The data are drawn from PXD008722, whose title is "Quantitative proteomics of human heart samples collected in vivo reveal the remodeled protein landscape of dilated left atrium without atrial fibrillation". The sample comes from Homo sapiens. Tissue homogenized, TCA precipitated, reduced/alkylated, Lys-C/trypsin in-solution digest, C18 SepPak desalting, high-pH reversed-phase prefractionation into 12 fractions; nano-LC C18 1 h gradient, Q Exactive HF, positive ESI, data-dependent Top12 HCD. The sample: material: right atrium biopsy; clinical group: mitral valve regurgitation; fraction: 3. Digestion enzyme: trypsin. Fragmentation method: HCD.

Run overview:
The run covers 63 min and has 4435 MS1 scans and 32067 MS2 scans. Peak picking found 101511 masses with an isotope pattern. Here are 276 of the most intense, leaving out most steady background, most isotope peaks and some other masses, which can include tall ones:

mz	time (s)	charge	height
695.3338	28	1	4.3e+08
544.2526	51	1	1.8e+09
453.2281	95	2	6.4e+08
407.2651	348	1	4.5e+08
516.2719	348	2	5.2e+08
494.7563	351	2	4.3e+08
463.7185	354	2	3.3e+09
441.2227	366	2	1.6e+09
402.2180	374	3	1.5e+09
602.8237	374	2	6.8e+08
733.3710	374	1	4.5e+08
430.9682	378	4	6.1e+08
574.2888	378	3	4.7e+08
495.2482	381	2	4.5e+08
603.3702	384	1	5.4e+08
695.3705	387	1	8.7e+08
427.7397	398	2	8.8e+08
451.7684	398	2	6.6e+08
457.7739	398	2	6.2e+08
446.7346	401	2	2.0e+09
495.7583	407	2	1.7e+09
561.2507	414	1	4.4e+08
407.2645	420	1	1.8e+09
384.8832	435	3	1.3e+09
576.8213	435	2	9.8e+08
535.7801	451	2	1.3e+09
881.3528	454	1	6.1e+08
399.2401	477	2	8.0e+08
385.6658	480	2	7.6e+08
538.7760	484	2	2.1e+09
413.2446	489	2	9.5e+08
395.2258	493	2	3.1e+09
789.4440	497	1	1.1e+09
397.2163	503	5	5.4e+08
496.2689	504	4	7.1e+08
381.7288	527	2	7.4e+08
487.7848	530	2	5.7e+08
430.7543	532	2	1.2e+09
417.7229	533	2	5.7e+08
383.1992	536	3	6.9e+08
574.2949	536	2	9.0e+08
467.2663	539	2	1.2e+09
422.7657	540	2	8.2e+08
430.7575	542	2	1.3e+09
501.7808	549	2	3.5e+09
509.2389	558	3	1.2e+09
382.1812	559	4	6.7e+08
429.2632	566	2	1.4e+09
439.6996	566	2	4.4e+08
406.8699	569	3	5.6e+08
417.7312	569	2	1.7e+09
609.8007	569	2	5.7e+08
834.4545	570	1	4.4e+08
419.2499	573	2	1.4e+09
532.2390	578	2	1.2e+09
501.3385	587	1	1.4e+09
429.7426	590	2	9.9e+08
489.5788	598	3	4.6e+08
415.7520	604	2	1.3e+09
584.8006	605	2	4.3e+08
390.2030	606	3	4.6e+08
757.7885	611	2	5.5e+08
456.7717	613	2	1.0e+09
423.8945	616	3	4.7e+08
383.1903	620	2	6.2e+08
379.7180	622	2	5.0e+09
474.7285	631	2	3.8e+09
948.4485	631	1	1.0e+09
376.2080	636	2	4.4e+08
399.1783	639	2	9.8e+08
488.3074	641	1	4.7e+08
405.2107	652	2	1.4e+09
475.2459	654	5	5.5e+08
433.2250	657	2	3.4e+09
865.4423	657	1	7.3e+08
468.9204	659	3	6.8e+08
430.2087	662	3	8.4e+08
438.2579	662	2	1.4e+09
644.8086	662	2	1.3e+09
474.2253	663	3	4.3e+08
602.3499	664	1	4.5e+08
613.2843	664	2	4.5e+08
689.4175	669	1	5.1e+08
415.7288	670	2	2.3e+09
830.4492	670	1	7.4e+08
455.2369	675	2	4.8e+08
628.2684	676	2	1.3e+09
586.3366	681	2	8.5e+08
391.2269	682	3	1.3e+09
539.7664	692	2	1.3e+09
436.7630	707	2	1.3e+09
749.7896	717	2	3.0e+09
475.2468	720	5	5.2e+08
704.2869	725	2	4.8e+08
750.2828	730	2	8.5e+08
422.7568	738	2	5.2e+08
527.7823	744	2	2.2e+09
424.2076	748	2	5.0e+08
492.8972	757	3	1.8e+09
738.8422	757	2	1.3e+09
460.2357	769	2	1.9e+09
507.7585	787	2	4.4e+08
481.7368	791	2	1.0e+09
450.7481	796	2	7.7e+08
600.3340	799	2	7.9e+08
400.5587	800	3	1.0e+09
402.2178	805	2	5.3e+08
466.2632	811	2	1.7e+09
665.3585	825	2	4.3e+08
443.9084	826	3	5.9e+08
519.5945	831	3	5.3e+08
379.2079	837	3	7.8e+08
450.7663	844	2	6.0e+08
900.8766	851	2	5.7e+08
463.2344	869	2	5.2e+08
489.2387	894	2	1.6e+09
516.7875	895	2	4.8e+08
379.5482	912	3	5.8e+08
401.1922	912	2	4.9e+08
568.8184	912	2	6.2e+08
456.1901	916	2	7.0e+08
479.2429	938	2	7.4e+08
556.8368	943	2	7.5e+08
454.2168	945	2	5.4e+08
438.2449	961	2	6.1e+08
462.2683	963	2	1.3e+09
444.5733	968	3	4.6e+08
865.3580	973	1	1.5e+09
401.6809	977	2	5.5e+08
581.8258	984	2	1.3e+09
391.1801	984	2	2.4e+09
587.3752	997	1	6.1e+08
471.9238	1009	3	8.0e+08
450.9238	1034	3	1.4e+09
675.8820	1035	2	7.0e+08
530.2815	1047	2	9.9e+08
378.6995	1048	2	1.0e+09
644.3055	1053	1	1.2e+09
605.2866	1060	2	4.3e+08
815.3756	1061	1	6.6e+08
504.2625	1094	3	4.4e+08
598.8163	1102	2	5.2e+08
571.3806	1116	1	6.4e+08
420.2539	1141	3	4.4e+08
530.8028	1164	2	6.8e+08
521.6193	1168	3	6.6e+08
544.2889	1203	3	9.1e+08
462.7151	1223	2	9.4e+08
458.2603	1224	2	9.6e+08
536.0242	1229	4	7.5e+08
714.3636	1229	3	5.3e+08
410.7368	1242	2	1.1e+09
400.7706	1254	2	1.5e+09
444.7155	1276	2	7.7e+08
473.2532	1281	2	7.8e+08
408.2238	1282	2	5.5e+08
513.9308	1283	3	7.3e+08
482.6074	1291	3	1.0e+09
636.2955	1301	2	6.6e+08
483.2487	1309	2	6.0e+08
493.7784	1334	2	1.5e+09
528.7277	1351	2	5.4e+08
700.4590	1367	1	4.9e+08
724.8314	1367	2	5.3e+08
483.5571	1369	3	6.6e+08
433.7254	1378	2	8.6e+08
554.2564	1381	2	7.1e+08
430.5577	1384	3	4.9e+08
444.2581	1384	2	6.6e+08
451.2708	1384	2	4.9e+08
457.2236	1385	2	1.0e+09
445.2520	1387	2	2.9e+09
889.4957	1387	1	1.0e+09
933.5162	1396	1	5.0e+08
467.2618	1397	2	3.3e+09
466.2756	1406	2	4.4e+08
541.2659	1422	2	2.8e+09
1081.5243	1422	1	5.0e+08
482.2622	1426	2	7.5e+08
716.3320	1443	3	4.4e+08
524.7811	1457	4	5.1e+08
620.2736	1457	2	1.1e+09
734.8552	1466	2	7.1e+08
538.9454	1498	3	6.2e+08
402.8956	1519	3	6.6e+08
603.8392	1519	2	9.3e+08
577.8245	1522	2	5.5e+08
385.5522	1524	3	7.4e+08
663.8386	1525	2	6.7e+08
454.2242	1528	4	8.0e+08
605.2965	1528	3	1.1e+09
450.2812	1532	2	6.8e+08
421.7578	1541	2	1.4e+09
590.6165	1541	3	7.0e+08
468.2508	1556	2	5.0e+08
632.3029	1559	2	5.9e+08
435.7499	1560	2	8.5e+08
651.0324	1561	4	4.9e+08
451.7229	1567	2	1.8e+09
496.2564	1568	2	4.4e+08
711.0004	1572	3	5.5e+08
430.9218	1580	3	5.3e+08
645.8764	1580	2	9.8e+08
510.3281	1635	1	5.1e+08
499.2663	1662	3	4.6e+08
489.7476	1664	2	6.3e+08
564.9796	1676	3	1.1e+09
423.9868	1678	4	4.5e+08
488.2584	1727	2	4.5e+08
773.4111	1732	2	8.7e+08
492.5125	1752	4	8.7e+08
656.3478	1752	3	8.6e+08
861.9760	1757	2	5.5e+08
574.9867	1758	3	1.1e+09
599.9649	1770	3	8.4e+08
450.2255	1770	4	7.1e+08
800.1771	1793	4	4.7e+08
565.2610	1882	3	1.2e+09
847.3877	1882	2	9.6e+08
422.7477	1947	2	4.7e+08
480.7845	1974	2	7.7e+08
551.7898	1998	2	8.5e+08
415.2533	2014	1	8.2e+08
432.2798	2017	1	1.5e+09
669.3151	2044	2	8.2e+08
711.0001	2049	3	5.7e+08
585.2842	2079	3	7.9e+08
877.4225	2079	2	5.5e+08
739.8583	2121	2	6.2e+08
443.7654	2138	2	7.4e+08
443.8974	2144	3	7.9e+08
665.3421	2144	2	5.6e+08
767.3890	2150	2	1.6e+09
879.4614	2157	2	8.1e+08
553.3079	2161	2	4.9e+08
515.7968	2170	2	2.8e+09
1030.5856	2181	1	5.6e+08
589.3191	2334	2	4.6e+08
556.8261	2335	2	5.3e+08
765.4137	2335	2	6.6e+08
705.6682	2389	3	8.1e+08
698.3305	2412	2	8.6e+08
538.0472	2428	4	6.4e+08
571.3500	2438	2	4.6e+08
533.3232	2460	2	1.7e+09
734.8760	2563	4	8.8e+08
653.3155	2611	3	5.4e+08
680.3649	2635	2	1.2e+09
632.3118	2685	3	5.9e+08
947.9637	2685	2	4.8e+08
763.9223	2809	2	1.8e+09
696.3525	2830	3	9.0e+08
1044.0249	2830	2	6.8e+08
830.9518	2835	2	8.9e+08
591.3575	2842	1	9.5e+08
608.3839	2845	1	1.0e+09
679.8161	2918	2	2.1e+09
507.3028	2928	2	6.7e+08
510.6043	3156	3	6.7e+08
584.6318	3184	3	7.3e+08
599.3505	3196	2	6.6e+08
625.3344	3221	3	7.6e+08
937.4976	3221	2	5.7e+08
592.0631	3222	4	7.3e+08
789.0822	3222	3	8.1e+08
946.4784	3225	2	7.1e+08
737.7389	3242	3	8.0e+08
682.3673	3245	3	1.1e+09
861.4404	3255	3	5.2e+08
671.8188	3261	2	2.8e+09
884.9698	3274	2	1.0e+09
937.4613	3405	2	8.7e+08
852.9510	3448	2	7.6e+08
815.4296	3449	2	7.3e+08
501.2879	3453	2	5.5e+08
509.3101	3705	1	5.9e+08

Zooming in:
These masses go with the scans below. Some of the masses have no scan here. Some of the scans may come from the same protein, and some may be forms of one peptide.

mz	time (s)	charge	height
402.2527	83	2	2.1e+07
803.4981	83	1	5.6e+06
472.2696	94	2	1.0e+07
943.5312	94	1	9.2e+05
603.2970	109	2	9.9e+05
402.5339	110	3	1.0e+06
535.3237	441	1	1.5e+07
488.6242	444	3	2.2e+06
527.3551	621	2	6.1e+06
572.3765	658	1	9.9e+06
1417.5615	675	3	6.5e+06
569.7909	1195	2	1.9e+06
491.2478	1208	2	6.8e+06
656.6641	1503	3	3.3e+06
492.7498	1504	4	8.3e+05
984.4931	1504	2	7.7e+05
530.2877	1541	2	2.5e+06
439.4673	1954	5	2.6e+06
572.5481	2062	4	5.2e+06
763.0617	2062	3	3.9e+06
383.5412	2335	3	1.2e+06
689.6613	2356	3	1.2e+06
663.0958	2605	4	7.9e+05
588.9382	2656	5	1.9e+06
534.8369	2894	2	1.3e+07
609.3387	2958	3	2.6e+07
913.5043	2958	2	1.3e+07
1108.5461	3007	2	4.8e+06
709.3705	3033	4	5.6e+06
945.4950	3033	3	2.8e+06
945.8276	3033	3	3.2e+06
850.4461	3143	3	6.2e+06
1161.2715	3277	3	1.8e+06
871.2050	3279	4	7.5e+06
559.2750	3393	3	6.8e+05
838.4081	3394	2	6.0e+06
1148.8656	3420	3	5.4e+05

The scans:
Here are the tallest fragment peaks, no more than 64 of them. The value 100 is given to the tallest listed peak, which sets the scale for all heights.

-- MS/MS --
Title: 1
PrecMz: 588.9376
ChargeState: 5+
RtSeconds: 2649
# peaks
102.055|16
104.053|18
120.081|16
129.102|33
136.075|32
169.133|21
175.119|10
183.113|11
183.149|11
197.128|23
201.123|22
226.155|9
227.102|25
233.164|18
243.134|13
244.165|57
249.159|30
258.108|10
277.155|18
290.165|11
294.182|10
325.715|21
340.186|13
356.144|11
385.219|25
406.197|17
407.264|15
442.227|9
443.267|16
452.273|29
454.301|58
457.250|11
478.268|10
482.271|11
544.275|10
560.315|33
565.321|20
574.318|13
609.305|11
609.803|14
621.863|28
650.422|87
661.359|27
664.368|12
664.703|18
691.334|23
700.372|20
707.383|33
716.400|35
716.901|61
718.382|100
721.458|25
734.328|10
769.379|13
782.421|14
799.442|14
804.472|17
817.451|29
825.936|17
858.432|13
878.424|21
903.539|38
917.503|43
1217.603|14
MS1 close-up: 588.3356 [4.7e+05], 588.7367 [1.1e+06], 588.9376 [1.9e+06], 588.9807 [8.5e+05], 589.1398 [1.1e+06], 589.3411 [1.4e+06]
Fragment assignments:
  102.055 Imm-E
  120.081 b2-NH3++
  129.102 y1-H2O
  226.155 y2-H2O
  244.165 y2
  290.165 b5++
  294.182 internal-PVP
  325.715 y6++
  340.186 internal-PEL
  356.144 internal-PEE
  385.219 b3
  407.264 internal-PVPI
  443.267 b8-H2O++
  452.273 b8++
  454.301 y4
  482.271 b4
  565.321 b10++
  621.863 b11++
  650.422 y6
  664.368 b18+++
  664.703 b18+++ 13C
  707.383 b19+++
  721.458 y7
  804.472 b7
  903.539 b8
First choice: RVEPPPKVPELPEKPAPEEVAPVPIPK picked at isotope +1
Certainty: 99%

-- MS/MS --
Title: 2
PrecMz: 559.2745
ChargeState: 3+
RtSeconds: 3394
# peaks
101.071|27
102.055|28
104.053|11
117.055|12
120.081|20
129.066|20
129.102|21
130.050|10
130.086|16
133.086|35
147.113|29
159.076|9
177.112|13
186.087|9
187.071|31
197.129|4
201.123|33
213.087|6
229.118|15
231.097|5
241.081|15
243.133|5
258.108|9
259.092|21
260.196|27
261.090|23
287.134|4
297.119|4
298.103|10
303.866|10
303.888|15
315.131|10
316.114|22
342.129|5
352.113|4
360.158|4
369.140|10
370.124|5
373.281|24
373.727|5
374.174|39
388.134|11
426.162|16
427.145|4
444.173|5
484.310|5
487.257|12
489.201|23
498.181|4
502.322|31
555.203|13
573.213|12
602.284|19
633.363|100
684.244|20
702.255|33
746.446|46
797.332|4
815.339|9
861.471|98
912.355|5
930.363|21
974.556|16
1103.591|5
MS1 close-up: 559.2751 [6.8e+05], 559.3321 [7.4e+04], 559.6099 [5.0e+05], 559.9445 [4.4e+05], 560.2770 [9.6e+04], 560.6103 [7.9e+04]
Fragment assignments:
  101.071 a2
  102.055 Imm-E
  104.053 Imm-M
  129.066 b2
  129.102 y1-H2O
  130.086 y1-NH3
  147.113 y1
  159.076 internal-GE-CO
  186.087 b3
  187.071 internal-GE
  201.123 internal-ID-CO
  229.118 internal-ID
  231.097 internal-EE-CO
  241.081 internal-EE-H2O
  243.133 internal-EI
  258.108 internal-AGE
  259.092 internal-EE
  260.196 y2
  261.090 internal-ME
  287.134 a4
  297.119 b4-H2O
  298.103 internal-GEE-H2O
  315.131 b4
  316.114 internal-GEE
  360.158 internal-DIM
  370.124 internal-EEE-H2O
  373.281 y3
  373.727 y6++
  374.174 internal-IME
  388.134 internal-EEE
  426.162 b5-H2O
  444.173 b5
  484.310 y4-H2O
  487.257 internal-IMEL
  489.201 internal-DIME
  502.322 y4
  555.203 b6-H2O
  573.213 b6
  633.363 y5
  684.244 b7-H2O
  702.255 b7
  746.446 y6
  797.332 b8-H2O
  815.339 b8
  861.471 y7
  912.355 b9-H2O
  930.363 b9
  974.556 y8
  1103.591 y9
First choice: GAGEEEEIDIMELLK
Certainty: 99%

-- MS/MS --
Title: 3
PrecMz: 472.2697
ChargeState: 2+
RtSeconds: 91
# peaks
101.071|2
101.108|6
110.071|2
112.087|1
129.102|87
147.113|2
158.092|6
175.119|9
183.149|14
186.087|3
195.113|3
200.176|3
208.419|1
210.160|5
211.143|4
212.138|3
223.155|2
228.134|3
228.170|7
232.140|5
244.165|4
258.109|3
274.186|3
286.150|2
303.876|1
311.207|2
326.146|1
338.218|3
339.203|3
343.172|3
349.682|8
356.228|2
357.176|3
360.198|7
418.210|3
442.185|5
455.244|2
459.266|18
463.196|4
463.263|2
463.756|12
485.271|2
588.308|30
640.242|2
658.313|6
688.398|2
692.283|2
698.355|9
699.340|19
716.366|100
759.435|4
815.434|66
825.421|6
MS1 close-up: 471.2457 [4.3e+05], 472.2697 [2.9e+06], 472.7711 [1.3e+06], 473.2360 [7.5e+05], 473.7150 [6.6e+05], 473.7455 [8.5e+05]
Fragment assignments:
  101.071 Imm-Q
  101.108 a1
  112.087 Imm-R-NH3
  158.092 y1-NH3
  175.119 y1
  186.087 internal-QG
  200.176 a2
  210.160 b2-H2O
  211.143 b2-NH3
  228.134 internal-VQ
  228.170 b2
  232.140 y2
  258.109 internal-QE
  338.218 b3-H2O
  339.203 b3-NH3
  343.172 y3-NH3
  349.682 y6-H2O++
  356.228 b3
  357.176 internal-VQE
  360.198 y3
  459.266 y4
  463.263 prec-H2O++
  463.756 prec-NH3++
  485.271 b4
  588.308 y5
  698.355 y6-H2O
  699.340 y6-NH3
  716.366 y6
  815.434 y7
First choice: KVQEVQGR
Certainty: 99%

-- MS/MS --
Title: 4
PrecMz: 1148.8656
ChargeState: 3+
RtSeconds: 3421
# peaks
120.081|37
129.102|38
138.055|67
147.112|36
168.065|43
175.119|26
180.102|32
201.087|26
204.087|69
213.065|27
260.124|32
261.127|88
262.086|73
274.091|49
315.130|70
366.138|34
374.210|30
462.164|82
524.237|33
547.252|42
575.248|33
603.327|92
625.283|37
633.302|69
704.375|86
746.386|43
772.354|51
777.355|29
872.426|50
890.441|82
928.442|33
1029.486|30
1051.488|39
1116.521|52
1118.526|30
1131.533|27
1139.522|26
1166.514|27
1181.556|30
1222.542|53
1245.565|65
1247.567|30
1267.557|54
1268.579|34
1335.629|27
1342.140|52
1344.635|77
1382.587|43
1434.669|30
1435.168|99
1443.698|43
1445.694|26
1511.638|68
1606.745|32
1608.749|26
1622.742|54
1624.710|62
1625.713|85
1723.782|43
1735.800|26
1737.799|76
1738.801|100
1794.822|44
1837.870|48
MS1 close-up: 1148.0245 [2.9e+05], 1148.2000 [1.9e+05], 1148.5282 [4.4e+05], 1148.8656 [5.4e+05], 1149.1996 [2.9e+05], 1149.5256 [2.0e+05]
Fragment assignments:
  129.102 y1-H2O
  147.112 y1
  201.087 b2
  315.130 b3
  462.164 b4
  547.252 a5
  575.248 b5
  603.327 y5
  625.283 y11-H2O++
  704.375 y6
  1051.488 y9
  1166.514 y10
  1267.557 y11
  1382.587 y12
  1434.669 y26++
  1435.168 y26++ 13C
  1511.638 y13
  1624.710 y14
  1625.713 y14 13C
  1737.799 y15
  1738.801 y15 13C
First choice: AENM(ox)LGESTC(cam)AAELLVLLEDTDMTDTPC(cam)KAK picked at isotope +2
Certainty: 90%

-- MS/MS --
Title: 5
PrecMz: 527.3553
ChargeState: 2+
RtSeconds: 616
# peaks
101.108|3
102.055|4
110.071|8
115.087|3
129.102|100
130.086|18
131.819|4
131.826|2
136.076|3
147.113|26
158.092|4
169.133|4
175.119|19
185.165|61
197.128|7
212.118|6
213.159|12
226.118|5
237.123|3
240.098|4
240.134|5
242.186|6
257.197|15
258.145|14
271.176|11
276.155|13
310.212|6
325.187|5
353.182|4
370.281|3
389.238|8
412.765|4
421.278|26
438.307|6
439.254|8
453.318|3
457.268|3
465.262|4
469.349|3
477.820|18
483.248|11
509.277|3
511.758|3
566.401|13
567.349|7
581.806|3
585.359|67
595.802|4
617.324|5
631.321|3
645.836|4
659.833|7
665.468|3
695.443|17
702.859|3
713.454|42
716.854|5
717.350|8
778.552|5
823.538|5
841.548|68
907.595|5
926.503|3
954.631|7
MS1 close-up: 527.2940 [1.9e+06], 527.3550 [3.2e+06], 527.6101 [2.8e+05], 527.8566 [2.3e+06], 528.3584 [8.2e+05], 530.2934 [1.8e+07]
Fragment assignments:
  101.108 Imm-K
  102.055 Imm-E
  129.102 y1-H2O
  130.086 y1-NH3
  147.113 y1
  169.133 internal-PV-CO
  185.165 a2
  197.128 internal-PV
  213.159 b2
  242.186 internal-IK
  257.197 internal-KK
  258.145 y2-H2O
  276.155 y2
  310.212 internal-PVI
  370.281 internal-IKK
  389.238 y3
  412.765 y7-NH3++
  421.278 y7++
  438.307 internal-KPVI
  439.254 internal-PVIE
  453.318 internal-KKPV
  469.349 b4
  477.820 y8++
  566.401 b5
  567.349 y5-H2O
  585.359 y5
  665.468 b6
  695.443 y6-H2O
  713.454 y6
  778.552 b7
  823.538 y7-H2O
  841.548 y7
  907.595 b8
  954.631 y8
First choice: VIKKPVIEK
Certainty: 99%

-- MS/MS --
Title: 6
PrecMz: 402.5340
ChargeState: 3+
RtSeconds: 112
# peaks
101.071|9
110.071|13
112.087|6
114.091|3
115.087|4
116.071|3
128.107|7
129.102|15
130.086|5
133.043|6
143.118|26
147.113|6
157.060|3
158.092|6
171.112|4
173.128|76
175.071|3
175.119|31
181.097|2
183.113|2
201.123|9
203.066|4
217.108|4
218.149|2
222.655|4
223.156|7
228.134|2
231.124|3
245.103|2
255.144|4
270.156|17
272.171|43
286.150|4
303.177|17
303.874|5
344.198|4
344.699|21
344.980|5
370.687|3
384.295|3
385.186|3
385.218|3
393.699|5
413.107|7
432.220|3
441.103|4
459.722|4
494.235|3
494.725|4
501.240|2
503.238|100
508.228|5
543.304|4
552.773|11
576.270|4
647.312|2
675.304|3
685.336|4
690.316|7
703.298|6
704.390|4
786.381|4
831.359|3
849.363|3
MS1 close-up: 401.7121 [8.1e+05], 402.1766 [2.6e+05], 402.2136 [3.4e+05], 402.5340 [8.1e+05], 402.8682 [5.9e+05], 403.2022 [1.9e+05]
Fragment assignments:
  101.071 Imm-Q
  112.087 Imm-R-NH3
  158.092 y1-NH3
  173.128 a2
  175.071 internal-SD-CO
  175.119 y1
  183.113 b2-H2O
  201.123 b2
  203.066 internal-SD
  286.150 y2-NH3
  303.177 y2
  393.699 y6-NH3++
  432.220 y3
  459.722 y7++
  494.235 y8-H2O++
  494.725 y8-NH3++
  501.240 internal-TNRE
  503.238 y8++
  552.773 y9++
  685.336 y5-NH3
  786.381 y6-NH3
First choice: TVSDTNREQR
Certainty: 99%

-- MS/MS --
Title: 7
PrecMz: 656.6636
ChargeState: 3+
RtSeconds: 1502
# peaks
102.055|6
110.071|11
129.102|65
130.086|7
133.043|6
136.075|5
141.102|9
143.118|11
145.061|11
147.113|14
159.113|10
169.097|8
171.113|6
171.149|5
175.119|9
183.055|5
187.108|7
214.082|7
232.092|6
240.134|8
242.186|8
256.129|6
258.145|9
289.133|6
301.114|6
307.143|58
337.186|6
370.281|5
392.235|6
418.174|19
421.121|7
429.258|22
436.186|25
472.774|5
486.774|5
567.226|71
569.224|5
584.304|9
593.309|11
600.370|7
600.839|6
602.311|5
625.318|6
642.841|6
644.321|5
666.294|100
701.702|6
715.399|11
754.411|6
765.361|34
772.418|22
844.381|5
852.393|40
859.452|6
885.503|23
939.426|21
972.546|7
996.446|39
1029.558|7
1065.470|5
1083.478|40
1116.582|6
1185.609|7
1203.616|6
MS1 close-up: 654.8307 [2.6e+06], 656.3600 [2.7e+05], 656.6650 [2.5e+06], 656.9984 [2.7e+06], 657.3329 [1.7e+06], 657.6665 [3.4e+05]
Fragment assignments:
  102.055 Imm-E
  129.102 y1-H2O
  130.086 y1-NH3
  133.043 Imm-C(cam)
  143.118 internal-GL-CO
  145.061 internal-SG
  147.113 y1
  159.113 internal-SV-CO
  169.097 internal-SV-H2O
  171.113 internal-GL
  187.108 internal-SV
  214.082 internal-SGS-H2O
  232.092 internal-SGS
  240.134 internal-KE-H2O
  242.186 b2
  258.145 internal-KE
  289.133 y2-H2O
  307.143 y2
  370.281 b3
  418.174 y3-H2O
  421.121 internal-MEC(cam)
  436.186 y3
  486.774 b9++
  567.226 y4
  593.309 b12-H2O++
  600.370 b5
  602.311 b12++
  642.841 b13-H2O++
  666.294 y5
  715.399 b6
  754.411 b7-H2O
  765.361 y6
  772.418 b7
  852.393 y7
  885.503 b8
  939.426 y8
  996.446 y9
  1029.558 b10
  1065.470 y10-H2O
  1083.478 y10
  1116.582 b11
  1185.609 b12-H2O
  1203.616 b12
First choice: KLKETN(deam)GLSGSSVVMEC(cam)K
Certainty: 95%

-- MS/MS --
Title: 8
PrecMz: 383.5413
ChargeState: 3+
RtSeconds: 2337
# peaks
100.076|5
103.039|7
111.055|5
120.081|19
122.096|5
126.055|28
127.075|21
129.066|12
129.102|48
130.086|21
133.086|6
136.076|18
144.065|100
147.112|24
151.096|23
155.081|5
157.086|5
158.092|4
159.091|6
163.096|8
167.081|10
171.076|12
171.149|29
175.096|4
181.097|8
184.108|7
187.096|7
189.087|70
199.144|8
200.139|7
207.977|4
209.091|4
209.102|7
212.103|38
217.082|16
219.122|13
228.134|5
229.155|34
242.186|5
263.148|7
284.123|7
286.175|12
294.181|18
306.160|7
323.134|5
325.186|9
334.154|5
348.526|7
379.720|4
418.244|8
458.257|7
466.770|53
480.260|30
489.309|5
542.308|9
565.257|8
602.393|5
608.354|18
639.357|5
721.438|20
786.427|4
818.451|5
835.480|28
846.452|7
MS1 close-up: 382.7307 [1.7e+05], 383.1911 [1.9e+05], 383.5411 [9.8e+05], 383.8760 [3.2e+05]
Fragment assignments:
  120.081 Imm-F
  129.102 y1-H2O
  130.086 y1-NH3
  147.112 y1
  159.091 Imm-W
  189.087 a2
  217.082 b2
  294.181 y2
  325.186 internal-PNI
  418.244 y6++
  458.257 y7-NH3++
  466.770 y7++
  480.260 y3
  542.308 internal-NIKW
  608.354 y4
  639.357 internal-PNIKW
  721.438 y5
  786.427 internal-PNIKWF
  818.451 y6-NH3
  835.480 y6
First choice: DTPNIKWFK
Certainty: 99%

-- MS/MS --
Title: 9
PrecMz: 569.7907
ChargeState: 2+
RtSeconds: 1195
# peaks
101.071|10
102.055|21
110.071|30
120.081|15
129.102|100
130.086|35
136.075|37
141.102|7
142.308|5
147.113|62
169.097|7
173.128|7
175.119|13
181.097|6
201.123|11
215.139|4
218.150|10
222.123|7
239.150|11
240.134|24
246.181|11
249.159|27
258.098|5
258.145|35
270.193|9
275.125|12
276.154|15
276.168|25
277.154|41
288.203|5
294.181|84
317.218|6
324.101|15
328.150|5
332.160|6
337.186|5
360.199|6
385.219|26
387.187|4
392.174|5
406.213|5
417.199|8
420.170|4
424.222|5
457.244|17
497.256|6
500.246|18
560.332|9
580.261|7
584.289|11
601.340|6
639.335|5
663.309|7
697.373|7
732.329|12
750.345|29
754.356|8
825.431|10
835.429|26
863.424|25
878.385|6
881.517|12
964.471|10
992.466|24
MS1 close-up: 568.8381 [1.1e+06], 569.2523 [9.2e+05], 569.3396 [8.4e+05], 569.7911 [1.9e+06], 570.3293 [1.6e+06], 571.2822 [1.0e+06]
Fragment assignments:
  102.055 Imm-E
  129.102 y1-H2O
  130.086 y1-NH3
  136.075 Imm-Y
  147.113 y1
  258.145 y2-H2O
  270.193 b2
  276.154 y2
  332.160 b5++
  385.219 b3
  500.246 b4
  639.335 y5
  663.309 b5
  732.329 b6-H2O
  750.345 b6
  754.356 y6
  835.429 a7
  863.424 b7
  964.471 a8
  992.466 b8
First choice: RLN(deam)DYSIEK
Certainty: 99%

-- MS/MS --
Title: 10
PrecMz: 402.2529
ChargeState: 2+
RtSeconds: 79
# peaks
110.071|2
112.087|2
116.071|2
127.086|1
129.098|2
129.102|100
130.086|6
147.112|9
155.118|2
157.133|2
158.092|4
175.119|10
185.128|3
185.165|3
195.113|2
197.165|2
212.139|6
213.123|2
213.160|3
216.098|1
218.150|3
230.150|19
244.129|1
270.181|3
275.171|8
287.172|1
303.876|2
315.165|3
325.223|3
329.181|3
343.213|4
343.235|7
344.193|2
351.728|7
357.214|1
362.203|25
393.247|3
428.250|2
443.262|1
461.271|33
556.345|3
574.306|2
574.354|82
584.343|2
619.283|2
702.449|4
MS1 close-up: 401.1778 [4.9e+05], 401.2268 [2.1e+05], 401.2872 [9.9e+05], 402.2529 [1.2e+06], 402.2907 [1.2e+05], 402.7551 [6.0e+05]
Fragment assignments:
  129.102 y1-H2O
  130.086 y1-NH3
  147.112 y1
  185.165 internal-IV-CO
  212.139 b2-H2O
  213.123 b2-NH3
  213.160 internal-IV
  216.098 internal-SGA
  218.150 y2
  230.150 b2
  244.129 internal-VSG
  275.171 y3
  315.165 internal-VSGA
  325.223 b3-H2O
  343.213 y7-NH3++
  343.235 b3
  344.193 y4-H2O
  351.728 y7++
  357.214 internal-IVSG
  362.203 y4
  393.247 prec-H2O++
  443.262 y5-H2O
  461.271 y5
  556.345 y6-H2O
  574.354 y6
  702.449 y7
First choice: TKIVSGAK
Certainty: 99%

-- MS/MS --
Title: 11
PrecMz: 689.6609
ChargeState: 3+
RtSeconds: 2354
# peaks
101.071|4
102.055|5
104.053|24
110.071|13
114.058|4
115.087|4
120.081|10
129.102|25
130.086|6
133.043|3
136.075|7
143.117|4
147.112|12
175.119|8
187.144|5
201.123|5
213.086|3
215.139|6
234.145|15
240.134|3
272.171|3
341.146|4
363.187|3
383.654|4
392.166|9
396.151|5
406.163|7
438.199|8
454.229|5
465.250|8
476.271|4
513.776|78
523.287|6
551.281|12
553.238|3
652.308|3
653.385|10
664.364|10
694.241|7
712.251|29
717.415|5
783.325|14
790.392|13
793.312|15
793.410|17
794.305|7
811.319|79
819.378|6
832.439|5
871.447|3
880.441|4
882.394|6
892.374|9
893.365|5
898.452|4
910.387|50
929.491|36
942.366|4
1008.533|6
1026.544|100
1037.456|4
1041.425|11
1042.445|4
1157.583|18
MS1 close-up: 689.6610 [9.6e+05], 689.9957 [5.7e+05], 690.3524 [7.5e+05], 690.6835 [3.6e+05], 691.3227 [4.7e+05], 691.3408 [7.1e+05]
Fragment assignments:
  101.071 Imm-Q
  102.055 a1
  104.053 Imm-M
  110.071 Imm-H
  129.102 y1-H2O
  130.086 y1-NH3
  147.112 y1
  213.086 internal-PD
  234.145 y2
  341.146 internal-PDQ
  363.187 y3
  396.151 b3
  406.163 b7++
  438.199 internal-PPDQ
  454.229 internal-PDQI
  465.250 y8++
  476.271 y4
  513.776 y9++
  551.281 internal-PPDQI
  664.364 internal-PPDQII
  694.241 b6-H2O
  712.251 b6
  717.415 y6
  783.325 a7
  793.312 b7-H2O
  811.319 b7
  832.439 y7
  882.394 a8
  892.374 b8-H2O
  893.365 b8-NH3
  910.387 b8
  929.491 y8
  1008.533 y9-H2O
  1026.544 y9
  1041.425 b9
  1157.583 y10
First choice: EEHSDNVVMPPDQIIESK
Certainty: 99%

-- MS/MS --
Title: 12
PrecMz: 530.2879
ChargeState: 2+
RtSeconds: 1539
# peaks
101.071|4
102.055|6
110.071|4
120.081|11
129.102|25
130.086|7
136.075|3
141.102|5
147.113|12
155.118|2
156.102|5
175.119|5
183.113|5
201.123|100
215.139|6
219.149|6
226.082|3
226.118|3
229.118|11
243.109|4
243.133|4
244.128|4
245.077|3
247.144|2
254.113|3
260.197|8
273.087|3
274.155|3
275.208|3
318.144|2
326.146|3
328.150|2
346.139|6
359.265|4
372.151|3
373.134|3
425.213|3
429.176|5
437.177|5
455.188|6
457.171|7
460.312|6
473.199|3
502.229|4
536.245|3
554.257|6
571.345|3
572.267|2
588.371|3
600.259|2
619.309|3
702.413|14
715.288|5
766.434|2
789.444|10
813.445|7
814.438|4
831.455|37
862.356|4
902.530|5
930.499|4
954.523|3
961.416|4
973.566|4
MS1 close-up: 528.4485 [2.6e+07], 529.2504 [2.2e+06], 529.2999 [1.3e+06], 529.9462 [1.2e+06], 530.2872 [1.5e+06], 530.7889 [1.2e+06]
Fragment assignments:
  101.071 Imm-Q
  102.055 Imm-E
  129.102 y1-H2O
  130.086 y1-NH3
  147.113 y1
  201.123 a2
  215.139 internal-IE-CO
  229.118 b2
  243.109 internal-NQ
  243.133 internal-IE
  260.197 y2
  359.265 y3
  372.151 internal-ENQ
  460.312 y4
  473.199 internal-ENQT
  571.345 y5-NH3
  572.267 a5
  588.371 y5
  600.259 b5
  702.413 y6
  813.445 y7-H2O
  831.455 y7
First choice: DIENQTVLK
Certainty: 99%

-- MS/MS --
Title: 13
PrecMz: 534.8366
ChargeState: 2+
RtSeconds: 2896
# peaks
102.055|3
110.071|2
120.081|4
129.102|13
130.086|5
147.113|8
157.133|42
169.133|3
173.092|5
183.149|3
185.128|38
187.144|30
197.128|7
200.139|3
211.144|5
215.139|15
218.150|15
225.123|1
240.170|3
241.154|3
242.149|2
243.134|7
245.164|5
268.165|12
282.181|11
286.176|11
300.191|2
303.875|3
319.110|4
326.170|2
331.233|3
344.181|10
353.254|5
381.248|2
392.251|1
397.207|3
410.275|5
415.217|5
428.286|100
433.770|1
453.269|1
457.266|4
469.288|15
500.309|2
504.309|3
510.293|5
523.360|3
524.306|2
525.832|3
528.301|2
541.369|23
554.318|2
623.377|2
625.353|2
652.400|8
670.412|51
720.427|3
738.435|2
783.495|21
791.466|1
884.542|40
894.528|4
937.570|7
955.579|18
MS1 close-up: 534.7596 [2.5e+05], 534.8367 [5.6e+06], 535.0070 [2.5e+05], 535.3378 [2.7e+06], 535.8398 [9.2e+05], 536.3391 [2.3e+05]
Fragment assignments:
  102.055 Imm-E
  129.102 y1-H2O
  130.086 y1-NH3
  147.113 y1
  157.133 a2
  173.092 internal-AT
  183.149 internal-IP-CO
  185.128 b2
  187.144 internal-TL-CO
  197.128 internal-TL-H2O
  200.139 y2-H2O
  211.144 internal-IP
  215.139 internal-TL
  218.150 y2
  225.123 internal-LE-H2O
  243.134 internal-LE
  268.165 b3-H2O
  282.181 internal-PLA
  286.176 b3
  326.170 internal-TLE-H2O
  331.233 y3
  344.181 internal-TLE
  381.248 b4-H2O
  392.251 y7++
  410.275 y4-H2O
  415.217 internal-ATLE
  428.286 y4
  433.770 y8-H2O++
  453.269 internal-LEIP
  457.266 internal-TLEI
  469.288 y9-H2O++
  500.309 a5
  510.293 b5-H2O
  525.832 prec-H2O++
  528.301 b5
  541.369 y5
  623.377 b6-H2O
  652.400 y6-H2O
  670.412 y6
  720.427 b7-H2O
  738.435 b7
  783.495 y7
  884.542 y8
  937.570 y9-H2O
  955.579 y9
First choice: IATLEIPLAK
Certainty: 99%

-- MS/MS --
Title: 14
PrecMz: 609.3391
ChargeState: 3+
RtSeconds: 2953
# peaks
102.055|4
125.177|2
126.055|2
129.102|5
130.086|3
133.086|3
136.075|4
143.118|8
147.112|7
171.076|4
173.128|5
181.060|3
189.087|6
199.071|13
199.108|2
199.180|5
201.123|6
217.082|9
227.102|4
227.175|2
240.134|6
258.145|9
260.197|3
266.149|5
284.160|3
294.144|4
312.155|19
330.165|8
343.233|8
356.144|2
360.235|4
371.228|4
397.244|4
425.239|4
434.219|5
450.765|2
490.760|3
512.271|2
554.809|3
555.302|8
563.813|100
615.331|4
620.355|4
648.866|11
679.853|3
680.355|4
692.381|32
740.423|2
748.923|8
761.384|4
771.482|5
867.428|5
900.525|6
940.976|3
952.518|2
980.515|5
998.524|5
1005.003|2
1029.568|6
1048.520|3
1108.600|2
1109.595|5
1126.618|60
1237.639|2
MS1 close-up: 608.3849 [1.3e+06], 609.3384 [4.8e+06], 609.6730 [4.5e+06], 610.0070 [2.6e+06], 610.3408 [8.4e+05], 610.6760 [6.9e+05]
Fragment assignments:
  102.055 a1
  129.102 y1-H2O
  130.086 y1-NH3
  147.112 y1
  173.128 internal-SL-CO
  189.087 a2
  199.071 b2-H2O
  199.108 internal-PE-CO
  199.180 internal-LL-CO
  201.123 internal-SL
  217.082 b2
  227.102 internal-PE
  227.175 internal-LL
  240.134 internal-LSG-H2O
  258.145 internal-LSG
  260.197 y2
  312.155 b3-H2O
  330.165 b3
  356.144 internal-PEE
  371.228 internal-LLSG
  425.239 b4-H2O
  450.765 y7++
  512.271 b5-H2O
  554.809 y9-H2O++
  555.302 y9-NH3++
  563.813 y9++
  620.355 y10++
  648.866 y11++
  692.381 y12++
  748.923 y13++
  771.482 y6
  900.525 y7
  1029.568 y8
  1108.600 y9-H2O
  1109.595 y9-NH3
  1126.618 y9
First choice: ESLLSGIPEEQRLNLK
Certainty: 99%

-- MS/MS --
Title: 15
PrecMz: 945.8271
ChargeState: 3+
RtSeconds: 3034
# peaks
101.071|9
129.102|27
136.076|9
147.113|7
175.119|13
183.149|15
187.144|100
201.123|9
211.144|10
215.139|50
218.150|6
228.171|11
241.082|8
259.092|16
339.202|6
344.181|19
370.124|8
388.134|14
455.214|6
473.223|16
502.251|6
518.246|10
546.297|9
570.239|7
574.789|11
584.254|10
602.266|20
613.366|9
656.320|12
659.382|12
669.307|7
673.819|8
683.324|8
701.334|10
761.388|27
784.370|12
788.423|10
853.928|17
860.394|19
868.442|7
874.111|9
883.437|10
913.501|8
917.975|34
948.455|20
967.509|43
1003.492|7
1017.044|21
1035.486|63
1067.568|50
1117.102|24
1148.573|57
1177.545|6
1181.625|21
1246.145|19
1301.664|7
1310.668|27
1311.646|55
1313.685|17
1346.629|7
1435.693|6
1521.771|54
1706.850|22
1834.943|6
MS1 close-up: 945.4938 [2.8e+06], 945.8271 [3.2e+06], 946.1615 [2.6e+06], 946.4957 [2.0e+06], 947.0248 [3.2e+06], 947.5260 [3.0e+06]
Fragment assignments:
  101.071 Imm-Q
  136.076 Imm-Y
  175.119 y1
  183.149 internal-PL-CO
  187.144 a2
  201.123 internal-VT
  211.144 internal-PL
  215.139 b2
  228.171 internal-VK
  241.082 internal-EE-H2O
  259.092 internal-EE
  339.202 internal-QPL
  344.181 b3
  370.124 internal-EEE-H2O
  388.134 internal-EEE
  455.214 b4-H2O
  473.223 b4
  518.246 y8++
  546.297 y4
  574.789 y9++
  584.254 b5-H2O
  602.266 b5
  656.320 y10++
  659.382 y5
  683.324 b6-H2O
  701.334 b6
  761.388 y12++
  784.370 b7-H2O
  788.423 y6
  853.928 y14++
  874.111 y22+++
  883.437 b8-H2O
  917.975 y15++
  948.455 y7
  967.509 y16++
  1017.044 y17++
  1035.486 y8
  1067.568 y18++
  1117.102 y19++
  1148.573 y9
  1181.625 y20++
  1246.145 y21++
  1301.664 y22-H2O++
  1310.668 y22++
  1313.685 b12
  1521.771 y12
  1706.850 y14
  1834.943 y15
First choice: TLEEEVTVVKGQPLYLSC(cam)ELNKER picked at isotope +1
Certainty: 99%

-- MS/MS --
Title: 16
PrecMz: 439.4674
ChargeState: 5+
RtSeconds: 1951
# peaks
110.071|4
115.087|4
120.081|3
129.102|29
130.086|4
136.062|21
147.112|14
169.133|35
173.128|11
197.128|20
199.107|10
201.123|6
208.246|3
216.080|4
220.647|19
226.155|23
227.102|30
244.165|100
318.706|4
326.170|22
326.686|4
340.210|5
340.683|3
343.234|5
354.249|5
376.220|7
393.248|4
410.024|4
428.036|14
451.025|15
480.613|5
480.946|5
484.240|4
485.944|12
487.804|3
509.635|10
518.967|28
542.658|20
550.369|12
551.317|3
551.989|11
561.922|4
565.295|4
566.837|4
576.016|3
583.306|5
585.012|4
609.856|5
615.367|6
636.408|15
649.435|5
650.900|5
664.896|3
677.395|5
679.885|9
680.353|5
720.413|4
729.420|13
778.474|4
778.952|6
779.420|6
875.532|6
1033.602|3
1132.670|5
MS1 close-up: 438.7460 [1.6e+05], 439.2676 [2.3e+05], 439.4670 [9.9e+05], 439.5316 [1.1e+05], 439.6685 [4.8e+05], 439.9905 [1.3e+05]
Fragment assignments:
  129.102 y1-H2O
  130.086 y1-NH3
  147.112 y1
  169.133 a2
  197.128 b2
  199.107 internal-PE-CO
  220.647 y4++
  226.155 y2-H2O
  227.102 internal-PE
  244.165 y2
  318.706 y6++
  326.170 b3
  343.234 y3
  354.249 internal-PKK
  393.248 internal-VPVP
  484.240 internal-PEEK
  487.804 b9++
  550.369 internal-PKKPV
  551.317 internal-PEVPK
  551.989 b15+++
  583.306 internal-PEEKV
  585.012 b16+++
  609.856 y11++
  636.408 y6
  720.413 b13-H2O++
  729.420 b13++
  778.474 b7
  778.952 b14++
  875.532 b8
First choice: VPEVPKKPVPEEKVPVPVPK picked at isotope +1
Certainty: 99%

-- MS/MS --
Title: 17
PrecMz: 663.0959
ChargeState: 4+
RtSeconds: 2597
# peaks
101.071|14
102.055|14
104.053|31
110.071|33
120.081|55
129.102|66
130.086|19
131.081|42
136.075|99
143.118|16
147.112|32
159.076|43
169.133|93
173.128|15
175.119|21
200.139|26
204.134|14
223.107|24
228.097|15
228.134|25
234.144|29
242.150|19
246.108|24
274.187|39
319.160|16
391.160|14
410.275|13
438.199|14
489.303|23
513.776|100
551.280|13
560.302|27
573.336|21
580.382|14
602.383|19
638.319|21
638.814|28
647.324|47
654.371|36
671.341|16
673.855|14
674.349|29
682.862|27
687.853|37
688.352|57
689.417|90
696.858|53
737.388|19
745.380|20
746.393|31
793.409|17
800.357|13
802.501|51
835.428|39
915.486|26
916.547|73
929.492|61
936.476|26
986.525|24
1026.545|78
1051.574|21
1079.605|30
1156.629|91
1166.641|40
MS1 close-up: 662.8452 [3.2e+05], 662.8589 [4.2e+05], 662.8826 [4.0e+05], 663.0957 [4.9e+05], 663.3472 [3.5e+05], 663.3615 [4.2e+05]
Fragment assignments:
  101.071 a1
  102.055 Imm-E
  104.053 Imm-M
  110.071 Imm-H
  129.102 y1-H2O
  130.086 y1-NH3
  147.112 y1
  200.139 a2
  228.134 b2
  234.144 y2
  438.199 internal-PPDQ
  513.776 y9++
  551.280 internal-PPDQI
  638.319 b11-H2O++
  638.814 b11-NH3++
  647.324 b11++
  687.853 b12-H2O++
  688.352 b12-NH3++
  696.858 b12++
  737.388 b13-H2O++
  746.393 b13++
  929.492 y8
  1026.545 y9
First choice: QVLLKEEHSDNVVMPPDQIIESK picked at isotope +1
Certainty: 90%

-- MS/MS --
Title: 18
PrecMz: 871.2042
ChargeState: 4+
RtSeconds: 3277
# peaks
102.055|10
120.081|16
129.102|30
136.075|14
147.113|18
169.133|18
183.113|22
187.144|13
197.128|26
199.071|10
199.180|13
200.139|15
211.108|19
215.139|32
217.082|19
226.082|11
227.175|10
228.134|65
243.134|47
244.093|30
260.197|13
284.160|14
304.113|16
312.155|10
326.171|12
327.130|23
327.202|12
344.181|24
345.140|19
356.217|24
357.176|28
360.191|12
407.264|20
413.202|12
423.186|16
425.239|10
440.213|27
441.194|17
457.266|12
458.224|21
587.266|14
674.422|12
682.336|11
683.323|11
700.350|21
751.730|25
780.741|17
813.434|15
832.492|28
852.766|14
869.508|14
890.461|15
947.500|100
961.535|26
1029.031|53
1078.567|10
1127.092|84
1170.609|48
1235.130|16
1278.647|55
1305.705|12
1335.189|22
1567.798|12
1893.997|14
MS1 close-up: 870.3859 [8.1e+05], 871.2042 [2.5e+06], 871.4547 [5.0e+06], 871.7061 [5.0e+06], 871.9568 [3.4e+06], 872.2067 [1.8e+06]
Fragment assignments:
  102.055 Imm-E
  120.081 Imm-F
  129.102 y1-H2O
  136.075 Imm-Y
  147.113 y1
  169.133 internal-PV-CO
  187.144 internal-TL-CO
  197.128 internal-PV
  199.071 internal-SE-H2O
  199.180 internal-LL-CO
  200.139 a2
  211.108 b2-NH3
  215.139 internal-TL
  217.082 internal-SE
  226.082 internal-NE-H2O
  227.175 internal-LL
  228.134 b2
  243.134 internal-LE
  244.093 internal-NE
  260.197 y2
  284.160 internal-SPV
  304.113 internal-SES
  326.171 internal-ETL-H2O
  327.130 internal-NET-H2O
  327.202 internal-PTK
  344.181 internal-ETL
  345.140 internal-NET
  356.217 internal-LEL
  357.176 b3
  360.191 internal-PVY
  407.264 y3
  413.202 internal-ESPV
  440.213 b4-H2O
  441.194 b4-NH3
  457.266 internal-TLEL
  458.224 b4
  674.422 y6
  682.336 b6-H2O
  683.323 b6-NH3
  700.350 b6
  751.730 y20+++
  780.741 y21+++
  813.434 b7
  832.492 y8
  852.766 y23+++
  890.461 y24+++
  947.500 y17++
  961.535 y9
  1029.031 y18++
  1078.567 y19++
  1127.092 y20++
  1170.609 y21++
  1235.130 y22++
  1278.647 y23++
  1305.705 y12
  1335.189 y24++
  1567.798 y14
  1893.997 y17
First choice: INETLELLSESPVYPTKFDSEKEGTGPIFIK
Certainty: 99%

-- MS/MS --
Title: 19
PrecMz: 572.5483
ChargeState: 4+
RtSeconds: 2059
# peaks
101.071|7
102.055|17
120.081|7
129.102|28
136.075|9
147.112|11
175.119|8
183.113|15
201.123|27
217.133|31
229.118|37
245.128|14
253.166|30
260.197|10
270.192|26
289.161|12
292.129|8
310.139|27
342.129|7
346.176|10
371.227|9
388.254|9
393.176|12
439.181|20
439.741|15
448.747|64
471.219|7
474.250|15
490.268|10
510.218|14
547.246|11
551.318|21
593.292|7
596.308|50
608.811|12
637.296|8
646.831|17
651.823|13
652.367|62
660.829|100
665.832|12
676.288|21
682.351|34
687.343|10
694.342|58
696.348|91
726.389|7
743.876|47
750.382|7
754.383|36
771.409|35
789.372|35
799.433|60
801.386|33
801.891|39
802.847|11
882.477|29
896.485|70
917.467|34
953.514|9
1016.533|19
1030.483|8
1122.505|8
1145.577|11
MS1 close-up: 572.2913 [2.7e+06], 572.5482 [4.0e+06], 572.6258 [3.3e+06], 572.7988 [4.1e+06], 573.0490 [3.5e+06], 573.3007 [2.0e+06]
Fragment assignments:
  101.071 Imm-Q
  102.055 Imm-E
  120.081 Imm-F
  129.102 y1-H2O
  136.075 Imm-Y
  147.112 y1
  175.119 b3-H2O++
  217.133 internal-PF-CO
  245.128 internal-PF
  253.166 b2-NH3
  260.197 y2
  270.192 b2
  292.129 internal-YQ
  310.139 internal-PPD
  342.129 internal-PDE
  346.176 internal-PFT
  371.227 y3-NH3
  388.254 y3
  393.176 internal-TYQ
  439.181 internal-PPDE
  439.741 y7-H2O++
  448.747 y7++
  490.268 b10++
  510.218 internal-PPDEA
  551.318 y4
  596.308 b12++
  637.296 internal-PFTYQ
  651.823 b13-H2O++
  652.367 y5
  660.829 b13++
  687.343 b14-H2O++
  694.342 y12-H2O++
  696.348 b14++
  726.389 a8
  750.382 internal-PFTYQL
  754.383 b8
  799.433 y6
  882.477 b9
  896.485 y7
First choice: LRPGSGGEKPPDEAPFTYQLK
Certainty: 99%
Likely also present: LDVGNAEVKLEEENR (3+), giving b2 229.118, y2 289.161, y4 547.246, y5 676.288, y6 789.372, y7 917.467, y8 1016.533, y9 1145.577

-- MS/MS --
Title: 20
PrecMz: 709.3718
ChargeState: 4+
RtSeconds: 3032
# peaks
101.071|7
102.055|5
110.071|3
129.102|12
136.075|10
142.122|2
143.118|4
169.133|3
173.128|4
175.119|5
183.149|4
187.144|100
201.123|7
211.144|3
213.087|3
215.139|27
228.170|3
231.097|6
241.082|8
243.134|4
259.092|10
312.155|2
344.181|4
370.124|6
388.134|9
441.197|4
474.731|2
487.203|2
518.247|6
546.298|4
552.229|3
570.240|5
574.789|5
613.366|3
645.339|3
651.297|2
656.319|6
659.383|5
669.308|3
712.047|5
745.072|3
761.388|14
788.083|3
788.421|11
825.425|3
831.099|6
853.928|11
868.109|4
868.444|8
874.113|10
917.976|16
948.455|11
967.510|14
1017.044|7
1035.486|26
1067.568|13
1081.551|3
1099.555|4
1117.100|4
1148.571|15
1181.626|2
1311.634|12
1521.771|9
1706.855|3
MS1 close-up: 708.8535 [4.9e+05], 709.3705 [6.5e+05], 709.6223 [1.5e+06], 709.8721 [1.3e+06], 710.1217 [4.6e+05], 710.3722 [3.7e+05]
Fragment assignments:
  101.071 Imm-Q
  102.055 Imm-E
  136.075 Imm-Y
  173.128 internal-VT-CO
  175.119 y1
  183.149 internal-PL-CO
  187.144 a2
  201.123 internal-VT
  211.144 internal-PL
  215.139 b2
  228.170 internal-VK
  231.097 internal-EE-CO
  241.082 internal-EE-H2O
  243.134 internal-LE
  259.092 internal-EE
  344.181 b3
  370.124 internal-EEE-H2O
  388.134 internal-EEE
  474.731 y7++
  487.203 internal-EEEV
  518.247 y8++
  546.298 y4
  574.789 y9++
  645.339 y16+++
  656.319 y10++
  659.383 y5
  712.047 y18+++
  745.072 y19+++
  761.388 y12++
  788.083 y20+++
  788.421 y6
  825.425 y13++
  831.099 y21+++
  853.928 y14++
  874.113 y22+++
  917.976 y15++
  948.455 y7
  967.510 y16++
  1017.044 y17++
  1035.486 y8
  1067.568 y18++
  1117.100 y19++
  1148.571 y9
  1181.626 y20++
  1311.634 y10
  1521.771 y12
  1706.855 y14
First choice: TLEEEVTVVKGQPLYLSC(cam)ELNKER
Certainty: 99%

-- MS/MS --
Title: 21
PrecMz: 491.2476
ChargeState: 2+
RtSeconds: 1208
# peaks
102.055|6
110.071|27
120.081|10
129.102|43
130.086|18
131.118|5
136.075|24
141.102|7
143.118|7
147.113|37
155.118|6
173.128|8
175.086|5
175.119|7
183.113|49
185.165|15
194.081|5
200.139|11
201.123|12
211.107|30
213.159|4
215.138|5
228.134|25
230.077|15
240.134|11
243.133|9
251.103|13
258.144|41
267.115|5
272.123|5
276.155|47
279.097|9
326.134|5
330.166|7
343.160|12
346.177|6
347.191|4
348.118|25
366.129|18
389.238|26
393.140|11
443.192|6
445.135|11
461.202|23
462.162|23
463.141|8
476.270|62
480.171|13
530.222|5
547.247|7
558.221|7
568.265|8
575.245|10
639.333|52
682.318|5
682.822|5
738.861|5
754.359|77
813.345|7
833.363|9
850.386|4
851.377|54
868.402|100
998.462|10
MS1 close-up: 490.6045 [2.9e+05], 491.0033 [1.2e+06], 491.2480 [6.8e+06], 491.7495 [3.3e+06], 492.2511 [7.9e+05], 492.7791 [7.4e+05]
Relative to scan 9, this peptide measures about 157.09 Da lighter. The peaks in common include scan 9's y1, y2, y5 and y6. Shifted by that mass: that scan's b3 to 228.134 (b2 here), b4 to 343.160 (b3 here).
Fragment assignments:
  102.055 Imm-E
  129.102 y1-H2O
  130.086 y1-NH3
  136.075 Imm-Y
  147.113 y1
  173.128 internal-SI-CO
  183.113 internal-SI-H2O
  200.139 a2
  201.123 internal-SI
  211.107 b2-NH3
  215.138 internal-IE-CO
  228.134 b2
  230.077 internal-ND
  243.133 internal-IE
  251.103 internal-YS
  258.144 y2-H2O
  276.155 y2
  279.097 internal-DY
  326.134 b3-NH3
  330.166 internal-SIE
  343.160 b3
  348.118 internal-DYS-H2O
  366.129 internal-DYS
  389.238 y3
  393.140 internal-NDY
  476.270 y4
  480.171 internal-NDYS
  575.245 b5-H2O
  639.333 y5
  754.359 y6
  850.386 y7-H2O
  851.377 y7-NH3
  868.402 y7
First choice: LNDYSIEK
Certainty: 99%

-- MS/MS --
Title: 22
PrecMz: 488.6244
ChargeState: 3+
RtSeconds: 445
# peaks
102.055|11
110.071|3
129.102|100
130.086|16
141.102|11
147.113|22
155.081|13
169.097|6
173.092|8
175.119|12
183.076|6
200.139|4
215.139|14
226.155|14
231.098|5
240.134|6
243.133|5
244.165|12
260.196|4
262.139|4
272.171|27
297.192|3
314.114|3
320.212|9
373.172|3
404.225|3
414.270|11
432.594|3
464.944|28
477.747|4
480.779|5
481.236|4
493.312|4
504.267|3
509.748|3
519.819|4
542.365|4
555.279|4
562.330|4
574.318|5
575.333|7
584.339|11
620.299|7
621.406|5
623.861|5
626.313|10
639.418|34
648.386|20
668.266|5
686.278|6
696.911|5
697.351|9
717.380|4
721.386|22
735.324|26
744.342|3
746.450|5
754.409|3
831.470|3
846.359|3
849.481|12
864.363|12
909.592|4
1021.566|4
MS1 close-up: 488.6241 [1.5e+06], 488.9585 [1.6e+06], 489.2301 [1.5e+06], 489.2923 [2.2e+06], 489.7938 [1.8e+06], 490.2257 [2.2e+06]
Fragment assignments:
  102.055 Imm-E
  129.102 y1-H2O
  130.086 y1-NH3
  141.102 a2
  147.113 y1
  169.097 b2
  260.196 y2
  297.192 b3
  320.212 y6++
  404.225 b8-H2O++
  414.270 y4
  432.594 y12+++
  464.944 y13+++
  493.312 internal-PKGPI
  519.819 y10++
  542.365 y5
  555.279 b5
  575.333 y11-H2O++
  584.339 y11++
  626.313 b6
  639.418 y6
  648.386 y12++
  696.911 y13++
  697.351 b7
  909.592 y9
First choice: APKEEAAKPKGPIK
Certainty: 99%

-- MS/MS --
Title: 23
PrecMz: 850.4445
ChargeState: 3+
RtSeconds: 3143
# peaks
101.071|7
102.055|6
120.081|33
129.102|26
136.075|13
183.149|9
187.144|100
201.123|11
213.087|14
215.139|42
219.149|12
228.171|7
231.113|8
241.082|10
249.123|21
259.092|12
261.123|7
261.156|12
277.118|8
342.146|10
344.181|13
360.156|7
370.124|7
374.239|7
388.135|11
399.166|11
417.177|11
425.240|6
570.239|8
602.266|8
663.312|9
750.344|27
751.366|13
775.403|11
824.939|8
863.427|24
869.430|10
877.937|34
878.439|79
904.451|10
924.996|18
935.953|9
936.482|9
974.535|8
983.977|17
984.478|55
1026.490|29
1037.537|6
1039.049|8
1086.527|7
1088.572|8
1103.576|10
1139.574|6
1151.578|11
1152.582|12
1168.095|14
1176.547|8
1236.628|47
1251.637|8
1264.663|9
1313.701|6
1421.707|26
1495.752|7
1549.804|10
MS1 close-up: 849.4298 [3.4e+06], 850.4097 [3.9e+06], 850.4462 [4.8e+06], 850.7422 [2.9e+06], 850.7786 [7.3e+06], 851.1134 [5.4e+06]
Relative to scan 20, the neutral mass is about 285.15 Da lighter. Recurring here: scan 20's b2 and b3. Shifted by that mass: that scan's y4 to 261.156 (y2 here), y5 to 374.239 (y3 here), y7 to 663.312 (y5 here), y8 to 750.344 (y6 here), y9 to 863.427 (y7 here).
Fragment assignments:
  101.071 Imm-Q
  102.055 Imm-E
  129.102 y1-H2O
  136.075 Imm-Y
  187.144 a2
  201.123 internal-VT
  215.139 b2
  228.171 internal-VK
  241.082 internal-EE-H2O
  259.092 internal-EE
  261.156 y2
  344.181 b3
  370.124 internal-EEE-H2O
  374.239 y3
  388.135 internal-EEE
  602.266 b5
  663.312 y5
  750.344 y6
  775.403 y13++
  824.939 y14++
  863.427 y7
  924.996 y16++
  974.535 y17++
  1026.490 y8
  1039.049 y18++
  1103.576 y19++
  1139.574 y9
  1168.095 y20++
  1236.628 y10
  1313.701 b12
  1421.707 y12
  1549.804 y13
First choice: TLEEEVTVVKGQPLYLSC(cam)ELNK
Certainty: 99%

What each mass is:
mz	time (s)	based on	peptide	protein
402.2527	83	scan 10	TKIVSGAK	TTN
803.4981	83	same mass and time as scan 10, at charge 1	TKIVSGAK	TTN
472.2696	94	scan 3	KVQEVQGR	TTN
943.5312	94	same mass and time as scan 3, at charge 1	KVQEVQGR	TTN
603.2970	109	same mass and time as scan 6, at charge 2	TVSDTNREQR	TTN
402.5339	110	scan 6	TVSDTNREQR	TTN
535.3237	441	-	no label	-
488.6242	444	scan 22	APKEEAAKPKGPIK	TTN
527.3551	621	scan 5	VIKKPVIEK	TTN
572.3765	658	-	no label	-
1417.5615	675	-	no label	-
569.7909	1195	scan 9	RLN(deam)DYSIEK	TTN
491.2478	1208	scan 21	LNDYSIEK	TTN
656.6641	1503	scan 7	KLKETN(deam)GLSGSSVVMEC(cam)K	TTN
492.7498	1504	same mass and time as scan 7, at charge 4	KLKETN(deam)GLSGSSVVMEC(cam)K	TTN
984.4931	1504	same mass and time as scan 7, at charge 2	KLKETN(deam)GLSGSSVVMEC(cam)K	TTN
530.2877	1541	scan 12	DIENQTVLK	TTN
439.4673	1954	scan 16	VPEVPKKPVPEEKVPVPVPK picked at isotope +1	TTN
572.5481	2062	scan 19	LRPGSGGEKPPDEAPFTYQLK	TTN
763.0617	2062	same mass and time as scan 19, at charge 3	LRPGSGGEKPPDEAPFTYQLK	TTN
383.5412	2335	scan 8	DTPNIKWFK	TTN
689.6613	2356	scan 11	EEHSDNVVMPPDQIIESK	TTN
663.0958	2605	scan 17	QVLLKEEHSDNVVMPPDQIIESK picked at isotope +1	TTN
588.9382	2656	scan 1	RVEPPPKVPELPEKPAPEEVAPVPIPK picked at isotope +1	TTN
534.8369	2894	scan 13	IATLEIPLAK	TTN
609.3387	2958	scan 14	ESLLSGIPEEQRLNLK	TTN
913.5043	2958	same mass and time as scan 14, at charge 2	ESLLSGIPEEQRLNLK	TTN
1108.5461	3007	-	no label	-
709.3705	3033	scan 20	TLEEEVTVVKGQPLYLSC(cam)ELNKER	TTN
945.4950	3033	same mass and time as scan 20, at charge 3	TLEEEVTVVKGQPLYLSC(cam)ELNKER	TTN
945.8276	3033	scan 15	TLEEEVTVVKGQPLYLSC(cam)ELNKER picked at isotope +1	TTN
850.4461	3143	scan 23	TLEEEVTVVKGQPLYLSC(cam)ELNK	TTN
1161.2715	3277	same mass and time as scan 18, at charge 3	INETLELLSESPVYPTKFDSEKEGTGPIFIK	TTN
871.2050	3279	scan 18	INETLELLSESPVYPTKFDSEKEGTGPIFIK	TTN
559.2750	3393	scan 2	GAGEEEEIDIMELLK	TTN
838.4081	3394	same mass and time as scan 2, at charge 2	GAGEEEEIDIMELLK	TTN
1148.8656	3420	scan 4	AENM(ox)LGESTC(cam)AAELLVLLEDTDMTDTPC(cam)KAK picked at isotope +2	TTN

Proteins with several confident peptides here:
- Scans 1, 2, 3, 4, 5, 6, 7, 8, 9, 10, 11, 12, 13, 14, 15, 16, 17, 18, 19, 20, 21, 22 and 23: 22 peptides of Titin (TTN, Q8WZ42). These scans cover residues 3477-3507, 3696-3726, 3923-3932, 4021-4043, 4051-4058, 4064-4079, 4625-4634, 6765-6772, 8614-8631, 8800-8808, 9497-9511, 9588-9596, 10107-10115, 10208-10234, 10931-10950, 11988-12001, 12018-12038, 12144-12167 and 12259-12267 of its 34350 residues.